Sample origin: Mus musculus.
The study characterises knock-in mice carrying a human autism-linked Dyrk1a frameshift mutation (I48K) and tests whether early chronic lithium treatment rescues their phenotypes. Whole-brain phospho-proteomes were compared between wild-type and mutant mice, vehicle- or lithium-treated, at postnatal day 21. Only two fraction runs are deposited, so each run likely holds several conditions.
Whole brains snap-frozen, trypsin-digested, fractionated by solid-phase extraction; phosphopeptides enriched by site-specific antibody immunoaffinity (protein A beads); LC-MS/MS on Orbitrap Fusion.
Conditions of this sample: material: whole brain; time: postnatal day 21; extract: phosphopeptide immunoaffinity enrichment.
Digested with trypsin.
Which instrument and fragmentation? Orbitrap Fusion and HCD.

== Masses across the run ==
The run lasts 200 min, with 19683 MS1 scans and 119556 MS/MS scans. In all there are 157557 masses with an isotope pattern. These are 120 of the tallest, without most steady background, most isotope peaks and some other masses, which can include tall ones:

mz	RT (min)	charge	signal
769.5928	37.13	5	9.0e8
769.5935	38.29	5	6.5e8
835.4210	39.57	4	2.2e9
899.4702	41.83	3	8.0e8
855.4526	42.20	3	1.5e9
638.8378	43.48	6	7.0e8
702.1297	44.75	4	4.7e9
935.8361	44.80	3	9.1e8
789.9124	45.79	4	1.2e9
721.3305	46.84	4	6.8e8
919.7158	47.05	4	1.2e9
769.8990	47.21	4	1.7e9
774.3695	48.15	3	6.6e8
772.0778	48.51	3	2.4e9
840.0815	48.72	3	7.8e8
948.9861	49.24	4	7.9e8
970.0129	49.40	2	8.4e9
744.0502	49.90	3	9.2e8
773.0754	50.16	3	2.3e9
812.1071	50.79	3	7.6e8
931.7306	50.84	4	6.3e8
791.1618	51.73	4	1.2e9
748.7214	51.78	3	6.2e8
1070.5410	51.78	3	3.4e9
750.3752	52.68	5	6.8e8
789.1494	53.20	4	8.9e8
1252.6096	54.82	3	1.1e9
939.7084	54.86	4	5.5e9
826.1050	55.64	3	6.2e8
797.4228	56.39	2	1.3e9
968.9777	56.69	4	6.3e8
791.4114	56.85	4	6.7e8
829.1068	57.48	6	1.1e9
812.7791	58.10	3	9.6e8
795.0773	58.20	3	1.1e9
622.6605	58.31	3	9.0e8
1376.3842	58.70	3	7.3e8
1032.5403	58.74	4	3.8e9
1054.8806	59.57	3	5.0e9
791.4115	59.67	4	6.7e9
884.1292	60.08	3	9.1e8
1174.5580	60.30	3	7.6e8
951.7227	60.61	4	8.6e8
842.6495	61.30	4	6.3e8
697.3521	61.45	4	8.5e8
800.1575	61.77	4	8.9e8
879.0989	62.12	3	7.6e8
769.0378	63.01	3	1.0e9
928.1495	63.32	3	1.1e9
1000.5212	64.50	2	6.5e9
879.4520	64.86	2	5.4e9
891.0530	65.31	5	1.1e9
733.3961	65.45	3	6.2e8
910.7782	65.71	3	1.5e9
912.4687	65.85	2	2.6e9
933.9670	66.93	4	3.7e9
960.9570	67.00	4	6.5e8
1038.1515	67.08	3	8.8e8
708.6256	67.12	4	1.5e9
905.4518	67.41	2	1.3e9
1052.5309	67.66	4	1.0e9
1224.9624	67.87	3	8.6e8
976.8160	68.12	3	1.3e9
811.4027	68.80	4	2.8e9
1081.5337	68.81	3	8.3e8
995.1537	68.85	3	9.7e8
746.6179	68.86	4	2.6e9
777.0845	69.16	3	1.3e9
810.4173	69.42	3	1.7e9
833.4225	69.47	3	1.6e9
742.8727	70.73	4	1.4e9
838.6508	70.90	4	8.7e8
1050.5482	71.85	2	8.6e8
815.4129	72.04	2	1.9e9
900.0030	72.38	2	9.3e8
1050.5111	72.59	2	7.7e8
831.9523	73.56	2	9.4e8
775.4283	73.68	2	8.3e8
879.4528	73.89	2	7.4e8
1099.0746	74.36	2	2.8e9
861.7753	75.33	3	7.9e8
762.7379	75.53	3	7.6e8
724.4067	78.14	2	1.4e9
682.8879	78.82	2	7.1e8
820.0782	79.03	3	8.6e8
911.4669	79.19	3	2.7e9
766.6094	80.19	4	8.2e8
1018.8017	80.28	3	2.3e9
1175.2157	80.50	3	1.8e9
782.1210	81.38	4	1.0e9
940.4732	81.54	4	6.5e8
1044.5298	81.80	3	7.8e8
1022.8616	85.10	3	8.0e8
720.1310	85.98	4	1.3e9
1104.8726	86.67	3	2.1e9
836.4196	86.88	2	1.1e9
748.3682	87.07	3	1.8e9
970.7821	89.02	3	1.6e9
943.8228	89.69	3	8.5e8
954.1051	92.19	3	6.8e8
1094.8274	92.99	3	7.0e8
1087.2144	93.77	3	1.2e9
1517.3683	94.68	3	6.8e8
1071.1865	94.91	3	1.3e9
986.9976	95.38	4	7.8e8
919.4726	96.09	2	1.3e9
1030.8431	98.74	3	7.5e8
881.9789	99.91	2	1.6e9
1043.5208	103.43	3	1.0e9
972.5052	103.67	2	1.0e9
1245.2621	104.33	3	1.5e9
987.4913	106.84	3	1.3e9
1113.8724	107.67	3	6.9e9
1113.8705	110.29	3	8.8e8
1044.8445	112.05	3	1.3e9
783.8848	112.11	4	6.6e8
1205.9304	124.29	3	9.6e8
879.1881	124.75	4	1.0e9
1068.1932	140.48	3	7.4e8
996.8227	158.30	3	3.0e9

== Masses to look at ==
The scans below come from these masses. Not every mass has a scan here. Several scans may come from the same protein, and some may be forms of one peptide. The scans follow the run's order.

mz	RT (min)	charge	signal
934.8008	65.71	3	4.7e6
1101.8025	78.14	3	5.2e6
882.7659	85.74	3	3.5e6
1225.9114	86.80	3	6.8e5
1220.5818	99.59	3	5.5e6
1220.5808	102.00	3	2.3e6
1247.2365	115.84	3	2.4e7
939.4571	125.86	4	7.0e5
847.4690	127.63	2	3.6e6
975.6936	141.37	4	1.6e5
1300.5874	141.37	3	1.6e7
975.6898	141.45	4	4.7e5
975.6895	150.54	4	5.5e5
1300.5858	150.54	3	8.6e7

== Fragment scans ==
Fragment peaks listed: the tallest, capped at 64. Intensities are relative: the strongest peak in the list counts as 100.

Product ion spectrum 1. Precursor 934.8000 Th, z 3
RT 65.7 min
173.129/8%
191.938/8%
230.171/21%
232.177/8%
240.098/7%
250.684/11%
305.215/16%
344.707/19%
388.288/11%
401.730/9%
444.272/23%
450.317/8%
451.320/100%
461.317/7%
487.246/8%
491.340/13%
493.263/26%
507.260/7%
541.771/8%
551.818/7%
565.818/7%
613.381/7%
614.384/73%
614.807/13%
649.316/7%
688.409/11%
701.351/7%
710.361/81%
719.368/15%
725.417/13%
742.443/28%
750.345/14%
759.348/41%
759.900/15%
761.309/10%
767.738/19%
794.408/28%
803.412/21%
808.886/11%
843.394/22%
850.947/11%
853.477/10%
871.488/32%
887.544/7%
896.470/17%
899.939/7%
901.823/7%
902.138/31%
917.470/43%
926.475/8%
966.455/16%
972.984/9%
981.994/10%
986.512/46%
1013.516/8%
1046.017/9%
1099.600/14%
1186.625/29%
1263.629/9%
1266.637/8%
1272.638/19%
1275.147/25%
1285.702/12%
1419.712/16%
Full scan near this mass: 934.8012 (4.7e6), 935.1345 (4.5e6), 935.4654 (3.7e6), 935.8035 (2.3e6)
Rank 1: [TMTpro]-RTGS[Phospho]NISGASSDVSLDEQYK[TMTpro] (prob. 0.85) / [TMTpro]-RT[Phospho]GSNISGASSDVSLDEQYK[TMTpro] (prob. 0.15)
Protein: Oxysterol-binding protein 1 (Osbp, Q3B7Z2)
Identified fragments (best match):
| m/z | ion |
|---|---|
| 451.32 | y1 |
| 614.38 | y2 |
| 742.44 | y3 |
| 871.49 | y4 |
| 986.51 | y5 |
| 1099.60 | y6 |
| 1186.63 | y7 |
| 1285.70 | y8 |
| 461.32 | b1 |
| 1013.52 | b6 |
| 507.26 | b6^2 |
| 614.81 | b9^2 |
| 759.35 | b12^2 |
| 808.89 | b13^2 |
| 966.46 | b16^2 |
| 725.42 | y3-NH3 |
| 853.48 | y4-H2O |
| 688.41 | b4-H3PO4 |
| 344.71 | b4-H3PO4^2 |
| 401.73 | b5-H3PO4^2 |
| 541.77 | b7-H2O^2 |
| 565.82 | b9-H3PO4^2 |
| 649.32 | b10-H2O^2 |
| 1419.71 | b12-H3PO4 |
| 710.36 | b12-H3PO4^2 |
| 750.35 | b12-H2O^2 |
| 759.90 | b13-H3PO4^2 |
| 803.41 | b14-H3PO4^2 |
| 843.39 | b14-H2O^2 |
| 899.94 | b15-H2O^2 |
| 917.47 | b16-H3PO4^2 |
| 981.99 | b17-H3PO4^2 |
| 1046.02 | b18-H3PO4^2 |
| 902.14 | precursor-H3PO4^3 |
| 305.22 | whole tag |

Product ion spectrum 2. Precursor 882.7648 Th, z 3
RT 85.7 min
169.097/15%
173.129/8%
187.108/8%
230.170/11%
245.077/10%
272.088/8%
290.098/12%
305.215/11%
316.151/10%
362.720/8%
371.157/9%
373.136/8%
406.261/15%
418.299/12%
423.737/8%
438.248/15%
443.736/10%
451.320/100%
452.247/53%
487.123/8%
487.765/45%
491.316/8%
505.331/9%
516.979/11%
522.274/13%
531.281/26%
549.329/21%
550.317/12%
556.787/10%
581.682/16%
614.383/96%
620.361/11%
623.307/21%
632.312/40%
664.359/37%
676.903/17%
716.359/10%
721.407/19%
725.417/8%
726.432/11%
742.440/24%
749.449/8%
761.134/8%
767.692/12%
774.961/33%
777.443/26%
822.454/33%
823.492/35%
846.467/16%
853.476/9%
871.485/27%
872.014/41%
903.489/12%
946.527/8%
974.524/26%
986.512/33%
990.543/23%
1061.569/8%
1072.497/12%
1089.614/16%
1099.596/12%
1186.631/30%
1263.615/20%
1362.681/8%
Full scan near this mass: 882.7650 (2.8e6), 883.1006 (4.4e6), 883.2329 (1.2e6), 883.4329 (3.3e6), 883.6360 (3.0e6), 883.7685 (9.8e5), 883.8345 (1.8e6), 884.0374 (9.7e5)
Against scan 1, this peptide measures about 156.11 Da lighter. Recurring here: that scan's y1, y2, y3, y4, y5, y6 and y7.
Rank 1: [TMTpro]-TGSNIS[Phospho]GASSDVSLDEQYK[TMTpro] (prob. 0.99)
Protein: Oxysterol-binding protein 1 (Osbp, Q3B7Z2)
Identified fragments:
| m/z | ion |
|---|---|
| 451.32 | y1 |
| 614.38 | y2 |
| 742.44 | y3 |
| 871.49 | y4 |
| 986.51 | y5 |
| 1099.60 | y6 |
| 1186.63 | y7 |
| 406.26 | b1 |
| 550.32 | b3 |
| 664.36 | b4 |
| 777.44 | b5 |
| 1072.50 | b8 |
| 725.42 | y3-NH3 |
| 853.48 | y4-H2O |
| 846.47 | b6-H3PO4 |
| 903.49 | b7-H3PO4 |
| 974.52 | b8-H3PO4 |
| 1263.62 | b11-H3PO4 |
| 1362.68 | b12-H3PO4 |
| 749.45 | a5 |
| 169.10 | int VS-H2O |
| 187.11 | int VS |
| 245.08 | int DE |
| 272.09 | int SSD-H2O |
| 290.10 | int SSD |
| 316.15 | int SLD |
| 373.14 | int DEQ |
| 305.22 | whole tag |

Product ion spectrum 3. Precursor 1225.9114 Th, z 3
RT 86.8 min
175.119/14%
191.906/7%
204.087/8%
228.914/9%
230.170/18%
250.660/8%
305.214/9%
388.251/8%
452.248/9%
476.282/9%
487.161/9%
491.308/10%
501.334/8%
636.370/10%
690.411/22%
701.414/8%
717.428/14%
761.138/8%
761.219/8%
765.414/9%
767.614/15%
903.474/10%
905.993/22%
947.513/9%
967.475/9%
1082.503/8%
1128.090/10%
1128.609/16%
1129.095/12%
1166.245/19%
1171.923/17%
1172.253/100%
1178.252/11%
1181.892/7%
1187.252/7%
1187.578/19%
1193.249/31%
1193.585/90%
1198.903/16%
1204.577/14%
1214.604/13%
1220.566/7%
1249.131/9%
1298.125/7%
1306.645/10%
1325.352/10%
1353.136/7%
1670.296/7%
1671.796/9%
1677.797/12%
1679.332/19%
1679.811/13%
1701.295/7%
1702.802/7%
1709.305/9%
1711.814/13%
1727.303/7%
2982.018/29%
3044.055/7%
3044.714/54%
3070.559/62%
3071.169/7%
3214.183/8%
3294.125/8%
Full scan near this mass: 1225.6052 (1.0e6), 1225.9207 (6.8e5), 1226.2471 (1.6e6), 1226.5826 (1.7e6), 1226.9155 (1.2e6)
Rank 1: [TMTpro]-M[Oxidation]LAESDDS[Phospho]GDEESVSQTDK[TMTpro]TELQSTLR (prob. 0.85)
Protein: Oxysterol-binding protein 1 (Osbp, Q3B7Z2)
Identified fragments:
| m/z | ion |
|---|---|
| 175.12 | y1 |
| 476.28 | y4 |
| 717.43 | y6 |
| 947.51 | y8 |
| 690.41 | y9^2 |
| 905.99 | y13^2 |
| 1128.09 | y17^2 |
| 452.25 | b1 |
| 636.37 | b3 |
| 765.41 | b4 |
| 967.48 | b6 |
| 1082.50 | b7 |
| 501.33 | b2-CH4SO |
| 701.41 | b4-CH4SO |
| 903.47 | b6-CH4SO |
| 1193.25 | precursor-H3PO4^3 |
| 1204.58 | precursor-CH4SO^3 |
| 305.21 | whole tag |
| 1193.59 | precursor-H3PO4^3 M+1 |

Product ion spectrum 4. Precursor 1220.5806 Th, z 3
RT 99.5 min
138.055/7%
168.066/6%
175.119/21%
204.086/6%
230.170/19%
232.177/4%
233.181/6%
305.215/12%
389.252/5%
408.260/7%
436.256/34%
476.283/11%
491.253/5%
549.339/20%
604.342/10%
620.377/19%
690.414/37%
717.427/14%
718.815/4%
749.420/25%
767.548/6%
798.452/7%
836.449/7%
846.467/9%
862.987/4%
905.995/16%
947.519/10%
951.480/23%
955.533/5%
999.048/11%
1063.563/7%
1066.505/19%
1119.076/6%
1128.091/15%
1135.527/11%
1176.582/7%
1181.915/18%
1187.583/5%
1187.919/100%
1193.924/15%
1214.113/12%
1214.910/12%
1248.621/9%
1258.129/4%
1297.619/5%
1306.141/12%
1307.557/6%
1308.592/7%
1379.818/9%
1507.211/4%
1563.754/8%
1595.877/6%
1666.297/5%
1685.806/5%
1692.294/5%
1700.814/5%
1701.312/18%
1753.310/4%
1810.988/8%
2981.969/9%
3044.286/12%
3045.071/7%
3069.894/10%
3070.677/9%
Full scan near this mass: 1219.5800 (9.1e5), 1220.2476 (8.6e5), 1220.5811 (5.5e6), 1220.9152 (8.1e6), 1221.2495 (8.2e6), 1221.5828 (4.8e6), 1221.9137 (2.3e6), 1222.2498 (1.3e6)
Compared with scan 3, the neutral mass is about 15.99 Da lighter. Recurring here: that scan's y1, y4, y6, y8, y9^2, y13^2 and y17^2. Shifted by that mass: that scan's b1 to 436.26, b3 to 620.38, b4 to 749.42, b6 to 951.48, b7 to 1066.51.
Rank 1: [TMTpro]-MLAESDDS[Phospho]GDEESVSQTDK[TMTpro]TELQSTLR (prob. 0.99)
Protein: Oxysterol-binding protein 1 (Osbp, Q3B7Z2)
Identified fragments:
| m/z | ion |
|---|---|
| 175.12 | y1 |
| 389.25 | y3 |
| 476.28 | y4 |
| 604.34 | y5 |
| 717.43 | y6 |
| 846.47 | y7 |
| 947.52 | y8 |
| 1379.82 | y9 |
| 690.41 | y9^2 |
| 798.45 | y11^2 |
| 1810.99 | y13 |
| 906.00 | y13^2 |
| 955.53 | y14^2 |
| 999.05 | y15^2 |
| 1063.56 | y16^2 |
| 1128.09 | y17^2 |
| 1214.11 | y19^2 |
| 1297.62 | y20^2 |
| 436.26 | b1 |
| 549.34 | b2 |
| 620.38 | b3 |
| 749.42 | b4 |
| 836.45 | b5 |
| 951.48 | b6 |
| 1066.51 | b7 |
| 1119.08 | y17-H2O^2 |
| 1248.62 | y20-H3PO4^2 |
| 1306.14 | y21-H3PO4^2 |
| 1507.21 | y25-H3PO4^2 |
| 1563.75 | y26-H3PO4^2 |
| 1135.53 | b8-H3PO4 |
| 408.26 | a1 |
| 1187.92 | precursor-H3PO4^3 |
| 1214.91 | precursor-NH3^3 |
| 305.22 | whole tag |

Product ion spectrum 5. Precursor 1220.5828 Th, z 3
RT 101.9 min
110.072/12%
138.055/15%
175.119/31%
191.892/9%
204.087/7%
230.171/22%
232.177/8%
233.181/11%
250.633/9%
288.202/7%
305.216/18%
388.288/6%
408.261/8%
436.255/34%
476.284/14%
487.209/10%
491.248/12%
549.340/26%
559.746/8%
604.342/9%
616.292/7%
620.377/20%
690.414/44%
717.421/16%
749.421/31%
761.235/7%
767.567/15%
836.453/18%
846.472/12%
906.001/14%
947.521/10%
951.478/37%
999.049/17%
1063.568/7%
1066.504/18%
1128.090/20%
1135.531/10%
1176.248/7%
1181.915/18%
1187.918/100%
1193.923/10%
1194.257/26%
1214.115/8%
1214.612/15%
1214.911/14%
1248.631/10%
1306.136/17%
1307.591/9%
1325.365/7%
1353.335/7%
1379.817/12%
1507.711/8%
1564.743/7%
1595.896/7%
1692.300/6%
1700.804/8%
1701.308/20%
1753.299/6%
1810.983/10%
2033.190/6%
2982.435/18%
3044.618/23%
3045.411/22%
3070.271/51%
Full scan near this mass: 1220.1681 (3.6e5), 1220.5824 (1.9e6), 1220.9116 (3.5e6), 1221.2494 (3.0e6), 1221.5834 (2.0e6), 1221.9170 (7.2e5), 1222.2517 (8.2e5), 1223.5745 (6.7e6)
Same precursor as scan 4, but 2 min later. Recurring here: scan 4's y9, y9^2, y13, y13^2, y15^2, y16^2, y17^2 and y19^2.
Rank 1: [TMTpro]-MLAESDDS[Phospho]GDEESVSQTDK[TMTpro]TELQSTLR (prob. 0.99)
Protein: Oxysterol-binding protein 1 (Osbp, Q3B7Z2)
Identified fragments:
| m/z | ion |
|---|---|
| 175.12 | y1 |
| 288.20 | y2 |
| 476.28 | y4 |
| 604.34 | y5 |
| 717.42 | y6 |
| 846.47 | y7 |
| 947.52 | y8 |
| 1379.82 | y9 |
| 690.41 | y9^2 |
| 1595.90 | y11 |
| 1810.98 | y13 |
| 906.00 | y13^2 |
| 999.05 | y15^2 |
| 1063.57 | y16^2 |
| 1128.09 | y17^2 |
| 1214.12 | y19^2 |
| 436.26 | b1 |
| 549.34 | b2 |
| 620.38 | b3 |
| 749.42 | b4 |
| 836.45 | b5 |
| 951.48 | b6 |
| 1066.50 | b7 |
| 1248.63 | y20-H3PO4^2 |
| 1306.14 | y21-H3PO4^2 |
| 1135.53 | b8-H3PO4 |
| 408.26 | a1 |
| 1187.92 | precursor-H3PO4^3 |
| 1214.91 | precursor-NH3^3 |
| 305.22 | whole tag |
| 1214.61 | y19^2 M+1 |

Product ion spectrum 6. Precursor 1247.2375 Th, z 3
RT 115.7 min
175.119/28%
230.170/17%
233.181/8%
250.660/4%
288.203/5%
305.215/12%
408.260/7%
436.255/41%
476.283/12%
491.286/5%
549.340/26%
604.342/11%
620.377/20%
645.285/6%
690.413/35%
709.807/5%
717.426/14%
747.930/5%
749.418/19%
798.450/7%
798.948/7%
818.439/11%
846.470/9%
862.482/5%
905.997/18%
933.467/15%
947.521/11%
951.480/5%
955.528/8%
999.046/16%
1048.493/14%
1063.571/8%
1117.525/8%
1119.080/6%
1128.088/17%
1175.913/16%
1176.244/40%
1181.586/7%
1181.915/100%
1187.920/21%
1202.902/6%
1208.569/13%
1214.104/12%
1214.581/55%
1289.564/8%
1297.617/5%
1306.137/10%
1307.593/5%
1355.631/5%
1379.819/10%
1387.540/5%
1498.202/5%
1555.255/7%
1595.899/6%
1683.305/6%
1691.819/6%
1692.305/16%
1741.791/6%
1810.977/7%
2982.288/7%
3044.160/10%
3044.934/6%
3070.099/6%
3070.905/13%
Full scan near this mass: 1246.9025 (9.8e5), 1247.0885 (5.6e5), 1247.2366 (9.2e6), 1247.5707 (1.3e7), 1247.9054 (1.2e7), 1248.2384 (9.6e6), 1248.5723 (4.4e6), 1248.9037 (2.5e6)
Compared with scan 5, the neutral mass is about 79.96 Da heavier. Recurring here: scan 5's y9^2, y11, y13, y13^2, y15^2, y16^2, y17^2 and y19^2.
Rank 1: [TMTpro]-MLAES[Phospho]DDS[Phospho]GDEESVSQTDK[TMTpro]TELQSTLR (prob. 0.99)
Protein: Oxysterol-binding protein 1 (Osbp, Q3B7Z2)
Identified fragments:
| m/z | ion |
|---|---|
| 175.12 | y1 |
| 288.20 | y2 |
| 476.28 | y4 |
| 604.34 | y5 |
| 717.43 | y6 |
| 846.47 | y7 |
| 947.52 | y8 |
| 1379.82 | y9 |
| 690.41 | y9^2 |
| 747.93 | y10^2 |
| 1595.90 | y11 |
| 798.45 | y11^2 |
| 862.48 | y12^2 |
| 1810.98 | y13 |
| 906.00 | y13^2 |
| 955.53 | y14^2 |
| 999.05 | y15^2 |
| 1063.57 | y16^2 |
| 1128.09 | y17^2 |
| 1214.10 | y19^2 |
| 1297.62 | y20^2 |
| 436.26 | b1 |
| 549.34 | b2 |
| 620.38 | b3 |
| 749.42 | b4 |
| 1119.08 | y17-H2O^2 |
| 1306.14 | y21-H3PO4^2 |
| 818.44 | b5-H3PO4 |
| 933.47 | b6-H3PO4 |
| 1048.49 | b7-H3PO4 |
| 1387.54 | b10-H3PO4 |
| 408.26 | a1 |
| 1214.58 | precursor-H3PO4^3 |
| 305.22 | whole tag |
| 798.95 | y11^2 M+1 |

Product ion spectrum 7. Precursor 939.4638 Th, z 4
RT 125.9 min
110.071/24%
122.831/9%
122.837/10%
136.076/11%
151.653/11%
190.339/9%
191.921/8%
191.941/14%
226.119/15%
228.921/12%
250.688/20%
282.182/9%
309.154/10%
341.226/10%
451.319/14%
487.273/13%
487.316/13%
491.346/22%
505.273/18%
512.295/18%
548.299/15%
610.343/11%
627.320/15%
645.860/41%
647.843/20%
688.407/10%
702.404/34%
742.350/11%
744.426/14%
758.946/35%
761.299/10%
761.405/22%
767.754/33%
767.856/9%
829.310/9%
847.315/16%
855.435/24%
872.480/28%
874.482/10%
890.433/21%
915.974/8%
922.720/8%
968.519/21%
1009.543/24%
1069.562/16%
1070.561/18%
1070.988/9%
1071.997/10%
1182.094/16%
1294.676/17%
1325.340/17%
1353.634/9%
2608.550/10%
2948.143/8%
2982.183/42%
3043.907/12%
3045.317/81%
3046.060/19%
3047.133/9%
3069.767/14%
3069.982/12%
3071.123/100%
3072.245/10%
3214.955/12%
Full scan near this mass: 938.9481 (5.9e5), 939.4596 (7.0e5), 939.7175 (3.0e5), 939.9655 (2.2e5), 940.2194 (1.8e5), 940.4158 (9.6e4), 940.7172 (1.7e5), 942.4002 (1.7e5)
Rank 1: [TMTpro]-DGAPVQHPLALLPSGSY[Phospho]EEDPQTILDDHLSR (prob. 0.40) / [TMTpro]-DGAPVQHPLALLPSGS[Phospho]YEEDPQTILDDHLSR (prob. 0.35) / [TMTpro]-DGAPVQHPLALLPS[Phospho]GSYEEDPQTILDDHLSR (prob. 0.25)
Protein: Axin-2 (Axin2, O88566)
Identified fragments (best match):
| m/z | ion |
|---|---|
| 512.30 | y4 |
| 627.32 | y5 |
| 742.35 | y6 |
| 855.44 | y7 |
| 968.52 | y8 |
| 1069.56 | y9 |
| 1294.68 | y11 |
| 647.84 | y11^2 |
| 548.30 | b3 |
| 744.43 | b5 |
| 872.48 | b6 |
| 1009.54 | b7 |
| 505.27 | b7^2 |
| 610.34 | b9^2 |
| 645.86 | b10^2 |
| 702.40 | b11^2 |
| 758.95 | b12^2 |
| 226.12 | int GAP |
| 282.18 | int PLA |
| 110.07 | imm. H |
| 136.08 | imm. Y |
| 1070.56 | y9 M+1 |

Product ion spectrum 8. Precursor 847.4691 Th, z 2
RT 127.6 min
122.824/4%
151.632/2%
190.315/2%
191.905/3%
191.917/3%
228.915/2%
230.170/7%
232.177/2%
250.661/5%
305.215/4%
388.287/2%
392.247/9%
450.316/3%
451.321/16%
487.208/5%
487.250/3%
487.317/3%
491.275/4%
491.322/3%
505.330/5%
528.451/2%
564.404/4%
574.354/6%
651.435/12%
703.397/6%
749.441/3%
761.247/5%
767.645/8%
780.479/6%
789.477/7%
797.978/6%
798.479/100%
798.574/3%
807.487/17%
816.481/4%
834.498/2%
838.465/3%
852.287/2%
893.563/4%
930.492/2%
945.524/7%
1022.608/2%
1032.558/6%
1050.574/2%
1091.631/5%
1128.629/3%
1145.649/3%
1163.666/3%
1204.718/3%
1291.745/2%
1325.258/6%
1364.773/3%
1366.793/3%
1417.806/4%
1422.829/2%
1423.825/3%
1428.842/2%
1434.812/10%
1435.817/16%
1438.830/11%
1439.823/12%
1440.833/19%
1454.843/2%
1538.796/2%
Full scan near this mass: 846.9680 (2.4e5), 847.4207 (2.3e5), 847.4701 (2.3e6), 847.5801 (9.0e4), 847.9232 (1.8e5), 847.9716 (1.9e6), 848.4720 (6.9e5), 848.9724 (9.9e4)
Rank 1: [TMTpro]-SLS[Phospho]ELESLK[TMTpro] (prob. 0.99)
Protein: Oxysterol-binding protein 1 (Osbp, Q3B7Z2)
Identified fragments:
| m/z | ion |
|---|---|
| 451.32 | y1 |
| 564.40 | y2 |
| 651.44 | y3 |
| 780.48 | y4 |
| 893.56 | y5 |
| 1022.61 | y6 |
| 392.25 | b1 |
| 505.33 | b2 |
| 1091.63 | y7-H3PO4 |
| 1204.72 | y8-H3PO4 |
| 487.32 | b2-H2O |
| 574.35 | b3-H3PO4 |
| 703.40 | b4-H3PO4 |
| 816.48 | b5-H3PO4 |
| 945.52 | b6-H3PO4 |
| 1032.56 | b7-H3PO4 |
| 798.48 | precursor-H3PO4^2 |
| 838.47 | precursor-H2O^2 |
| 305.22 | whole tag |

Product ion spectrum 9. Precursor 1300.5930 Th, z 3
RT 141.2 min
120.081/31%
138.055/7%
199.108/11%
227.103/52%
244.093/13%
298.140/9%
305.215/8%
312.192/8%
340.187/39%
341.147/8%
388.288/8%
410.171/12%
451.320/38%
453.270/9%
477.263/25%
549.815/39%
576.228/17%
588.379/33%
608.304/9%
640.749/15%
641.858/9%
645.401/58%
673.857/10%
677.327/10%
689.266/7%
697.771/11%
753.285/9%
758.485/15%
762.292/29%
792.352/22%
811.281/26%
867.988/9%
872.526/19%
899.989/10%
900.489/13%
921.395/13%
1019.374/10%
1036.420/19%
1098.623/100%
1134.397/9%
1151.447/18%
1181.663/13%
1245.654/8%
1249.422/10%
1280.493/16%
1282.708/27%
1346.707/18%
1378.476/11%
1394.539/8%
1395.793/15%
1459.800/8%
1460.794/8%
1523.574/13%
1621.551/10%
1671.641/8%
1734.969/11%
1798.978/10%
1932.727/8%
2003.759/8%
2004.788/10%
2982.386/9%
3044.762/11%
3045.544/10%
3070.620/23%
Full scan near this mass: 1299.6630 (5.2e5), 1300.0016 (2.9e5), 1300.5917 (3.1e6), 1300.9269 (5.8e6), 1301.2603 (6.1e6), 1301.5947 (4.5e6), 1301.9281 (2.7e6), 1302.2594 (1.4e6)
Rank 1: [TMTpro]-GDMS[Phospho]DEDDENEFFDAPEIITM[Oxidation]PENLGHK[TMTpro] (prob. 0.90)
Protein: Oxysterol-binding protein 1 (Osbp, Q3B7Z2)
Identified fragments:
| m/z | ion |
|---|---|
| 451.32 | y1 |
| 588.38 | y2 |
| 645.40 | y3 |
| 758.49 | y4 |
| 872.53 | y5 |
| 1098.62 | y7 |
| 549.82 | y7^2 |
| 1245.65 | y8 |
| 1346.71 | y9 |
| 673.86 | y9^2 |
| 1459.80 | y10 |
| 1798.98 | y13 |
| 899.99 | y13^2 |
| 477.26 | b2 |
| 608.30 | b3 |
| 1019.37 | b6 |
| 1134.40 | b7 |
| 1249.42 | b8 |
| 1378.48 | b9 |
| 1621.55 | b11 |
| 1181.66 | y8-CH4SO |
| 1282.71 | y9-CH4SO |
| 641.86 | y9-CH4SO^2 |
| 1395.79 | y10-CH4SO |
| 1734.97 | y13-CH4SO |
| 867.99 | y13-CH4SO^2 |
| 677.33 | b4-H3PO4 |
| 792.35 | b5-H3PO4 |
| 921.40 | b6-H3PO4 |
| 1036.42 | b7-H3PO4 |
| 1151.45 | b8-H3PO4 |
| 1280.49 | b9-H3PO4 |
| 1394.54 | b10-H3PO4 |
| 1523.57 | b11-H3PO4 |
| 1932.73 | b14-H3PO4 |
| 199.11 | int PE-CO |
| 227.10 | int PE |
| 244.09 | int EN |
| 298.14 | int APE |
| 340.19 | int PEI |
| 341.15 | int PEN |
| 410.17 | int FFD |
| 453.27 | int PEII |
| 120.08 | imm. F |
| 305.22 | whole tag |
| 900.49 | y13^2 M+1 |
| 1460.79 | y10 M+1 |

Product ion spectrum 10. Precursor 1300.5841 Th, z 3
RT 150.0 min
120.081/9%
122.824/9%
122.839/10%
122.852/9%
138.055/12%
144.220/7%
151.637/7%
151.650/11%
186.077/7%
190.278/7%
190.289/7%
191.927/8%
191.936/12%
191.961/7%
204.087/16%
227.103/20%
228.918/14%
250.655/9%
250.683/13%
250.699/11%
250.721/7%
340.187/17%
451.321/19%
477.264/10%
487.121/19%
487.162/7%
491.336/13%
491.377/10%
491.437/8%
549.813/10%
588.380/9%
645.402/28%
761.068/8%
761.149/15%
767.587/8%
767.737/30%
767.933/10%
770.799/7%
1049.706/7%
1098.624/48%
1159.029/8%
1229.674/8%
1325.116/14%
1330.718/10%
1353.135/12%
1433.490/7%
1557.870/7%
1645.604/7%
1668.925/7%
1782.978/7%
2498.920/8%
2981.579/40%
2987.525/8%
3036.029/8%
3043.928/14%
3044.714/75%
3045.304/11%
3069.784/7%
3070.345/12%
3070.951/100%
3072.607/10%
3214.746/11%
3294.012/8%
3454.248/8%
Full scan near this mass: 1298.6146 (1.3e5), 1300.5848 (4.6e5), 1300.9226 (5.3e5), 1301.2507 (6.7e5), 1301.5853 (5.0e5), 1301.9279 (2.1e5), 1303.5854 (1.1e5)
Same precursor as scan 9, but 9 min later. A modification may sit on another residue here, which would move the fragments between the two sites. Recurring here: scan 9's b2, y1, y2, y3, y7 and y7^2.
Rank 1: [TMTpro]-GDM[Oxidation]S[Phospho]DEDDENEFFDAPEIITMPENLGHK[TMTpro] (prob. 0.90)
Protein: Oxysterol-binding protein 1 (Osbp, Q3B7Z2)
Identified fragments:
| m/z | ion |
|---|---|
| 451.32 | y1 |
| 588.38 | y2 |
| 645.40 | y3 |
| 1098.62 | y7 |
| 549.81 | y7^2 |
| 1229.67 | y8 |
| 1330.72 | y9 |
| 1782.98 | y13 |
| 477.26 | b2 |
| 120.08 | imm. F |

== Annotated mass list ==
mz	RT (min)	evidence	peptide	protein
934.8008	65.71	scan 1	[TMTpro]-RTGS[Phospho]NISGASSDVSLDEQYK[TMTpro] (site uncertain)	Osbp
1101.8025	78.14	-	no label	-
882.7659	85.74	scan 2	[TMTpro]-TGSNIS[Phospho]GASSDVSLDEQYK[TMTpro]	Osbp
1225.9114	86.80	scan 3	[TMTpro]-M[Oxidation]LAESDDS[Phospho]GDEESVSQTDK[TMTpro]TELQSTLR	Osbp
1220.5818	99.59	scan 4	[TMTpro]-MLAESDDS[Phospho]GDEESVSQTDK[TMTpro]TELQSTLR	Osbp
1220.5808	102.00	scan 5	[TMTpro]-MLAESDDS[Phospho]GDEESVSQTDK[TMTpro]TELQSTLR	Osbp
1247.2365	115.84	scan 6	[TMTpro]-MLAES[Phospho]DDS[Phospho]GDEESVSQTDK[TMTpro]TELQSTLR	Osbp
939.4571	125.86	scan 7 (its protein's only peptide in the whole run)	[TMTpro]-DGAPVQHPLALLPSGSY[Phospho]EEDPQTILDDHLSR (site uncertain)	Axin2 (rests on one peptide)
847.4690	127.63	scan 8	[TMTpro]-SLS[Phospho]ELESLK[TMTpro]	Osbp
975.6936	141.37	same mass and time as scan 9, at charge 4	[TMTpro]-GDMS[Phospho]DEDDENEFFDAPEIITM[Oxidation]PENLGHK[TMTpro]	Osbp
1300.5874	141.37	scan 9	[TMTpro]-GDMS[Phospho]DEDDENEFFDAPEIITM[Oxidation]PENLGHK[TMTpro]	Osbp
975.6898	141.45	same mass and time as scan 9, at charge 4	[TMTpro]-GDMS[Phospho]DEDDENEFFDAPEIITM[Oxidation]PENLGHK[TMTpro]	Osbp
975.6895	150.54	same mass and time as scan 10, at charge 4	[TMTpro]-GDM[Oxidation]S[Phospho]DEDDENEFFDAPEIITMPENLGHK[TMTpro]	Osbp
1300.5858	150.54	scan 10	[TMTpro]-GDM[Oxidation]S[Phospho]DEDDENEFFDAPEIITMPENLGHK[TMTpro]	Osbp

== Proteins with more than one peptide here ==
- Scans 1, 2, 3, 4, 5, 6, 8, 9 and 10: 5 peptides of Oxysterol-binding protein 1 (Osbp, Q3B7Z2). These scans cover residues 184-210, 236-244 and 346-393 of its 805 residues.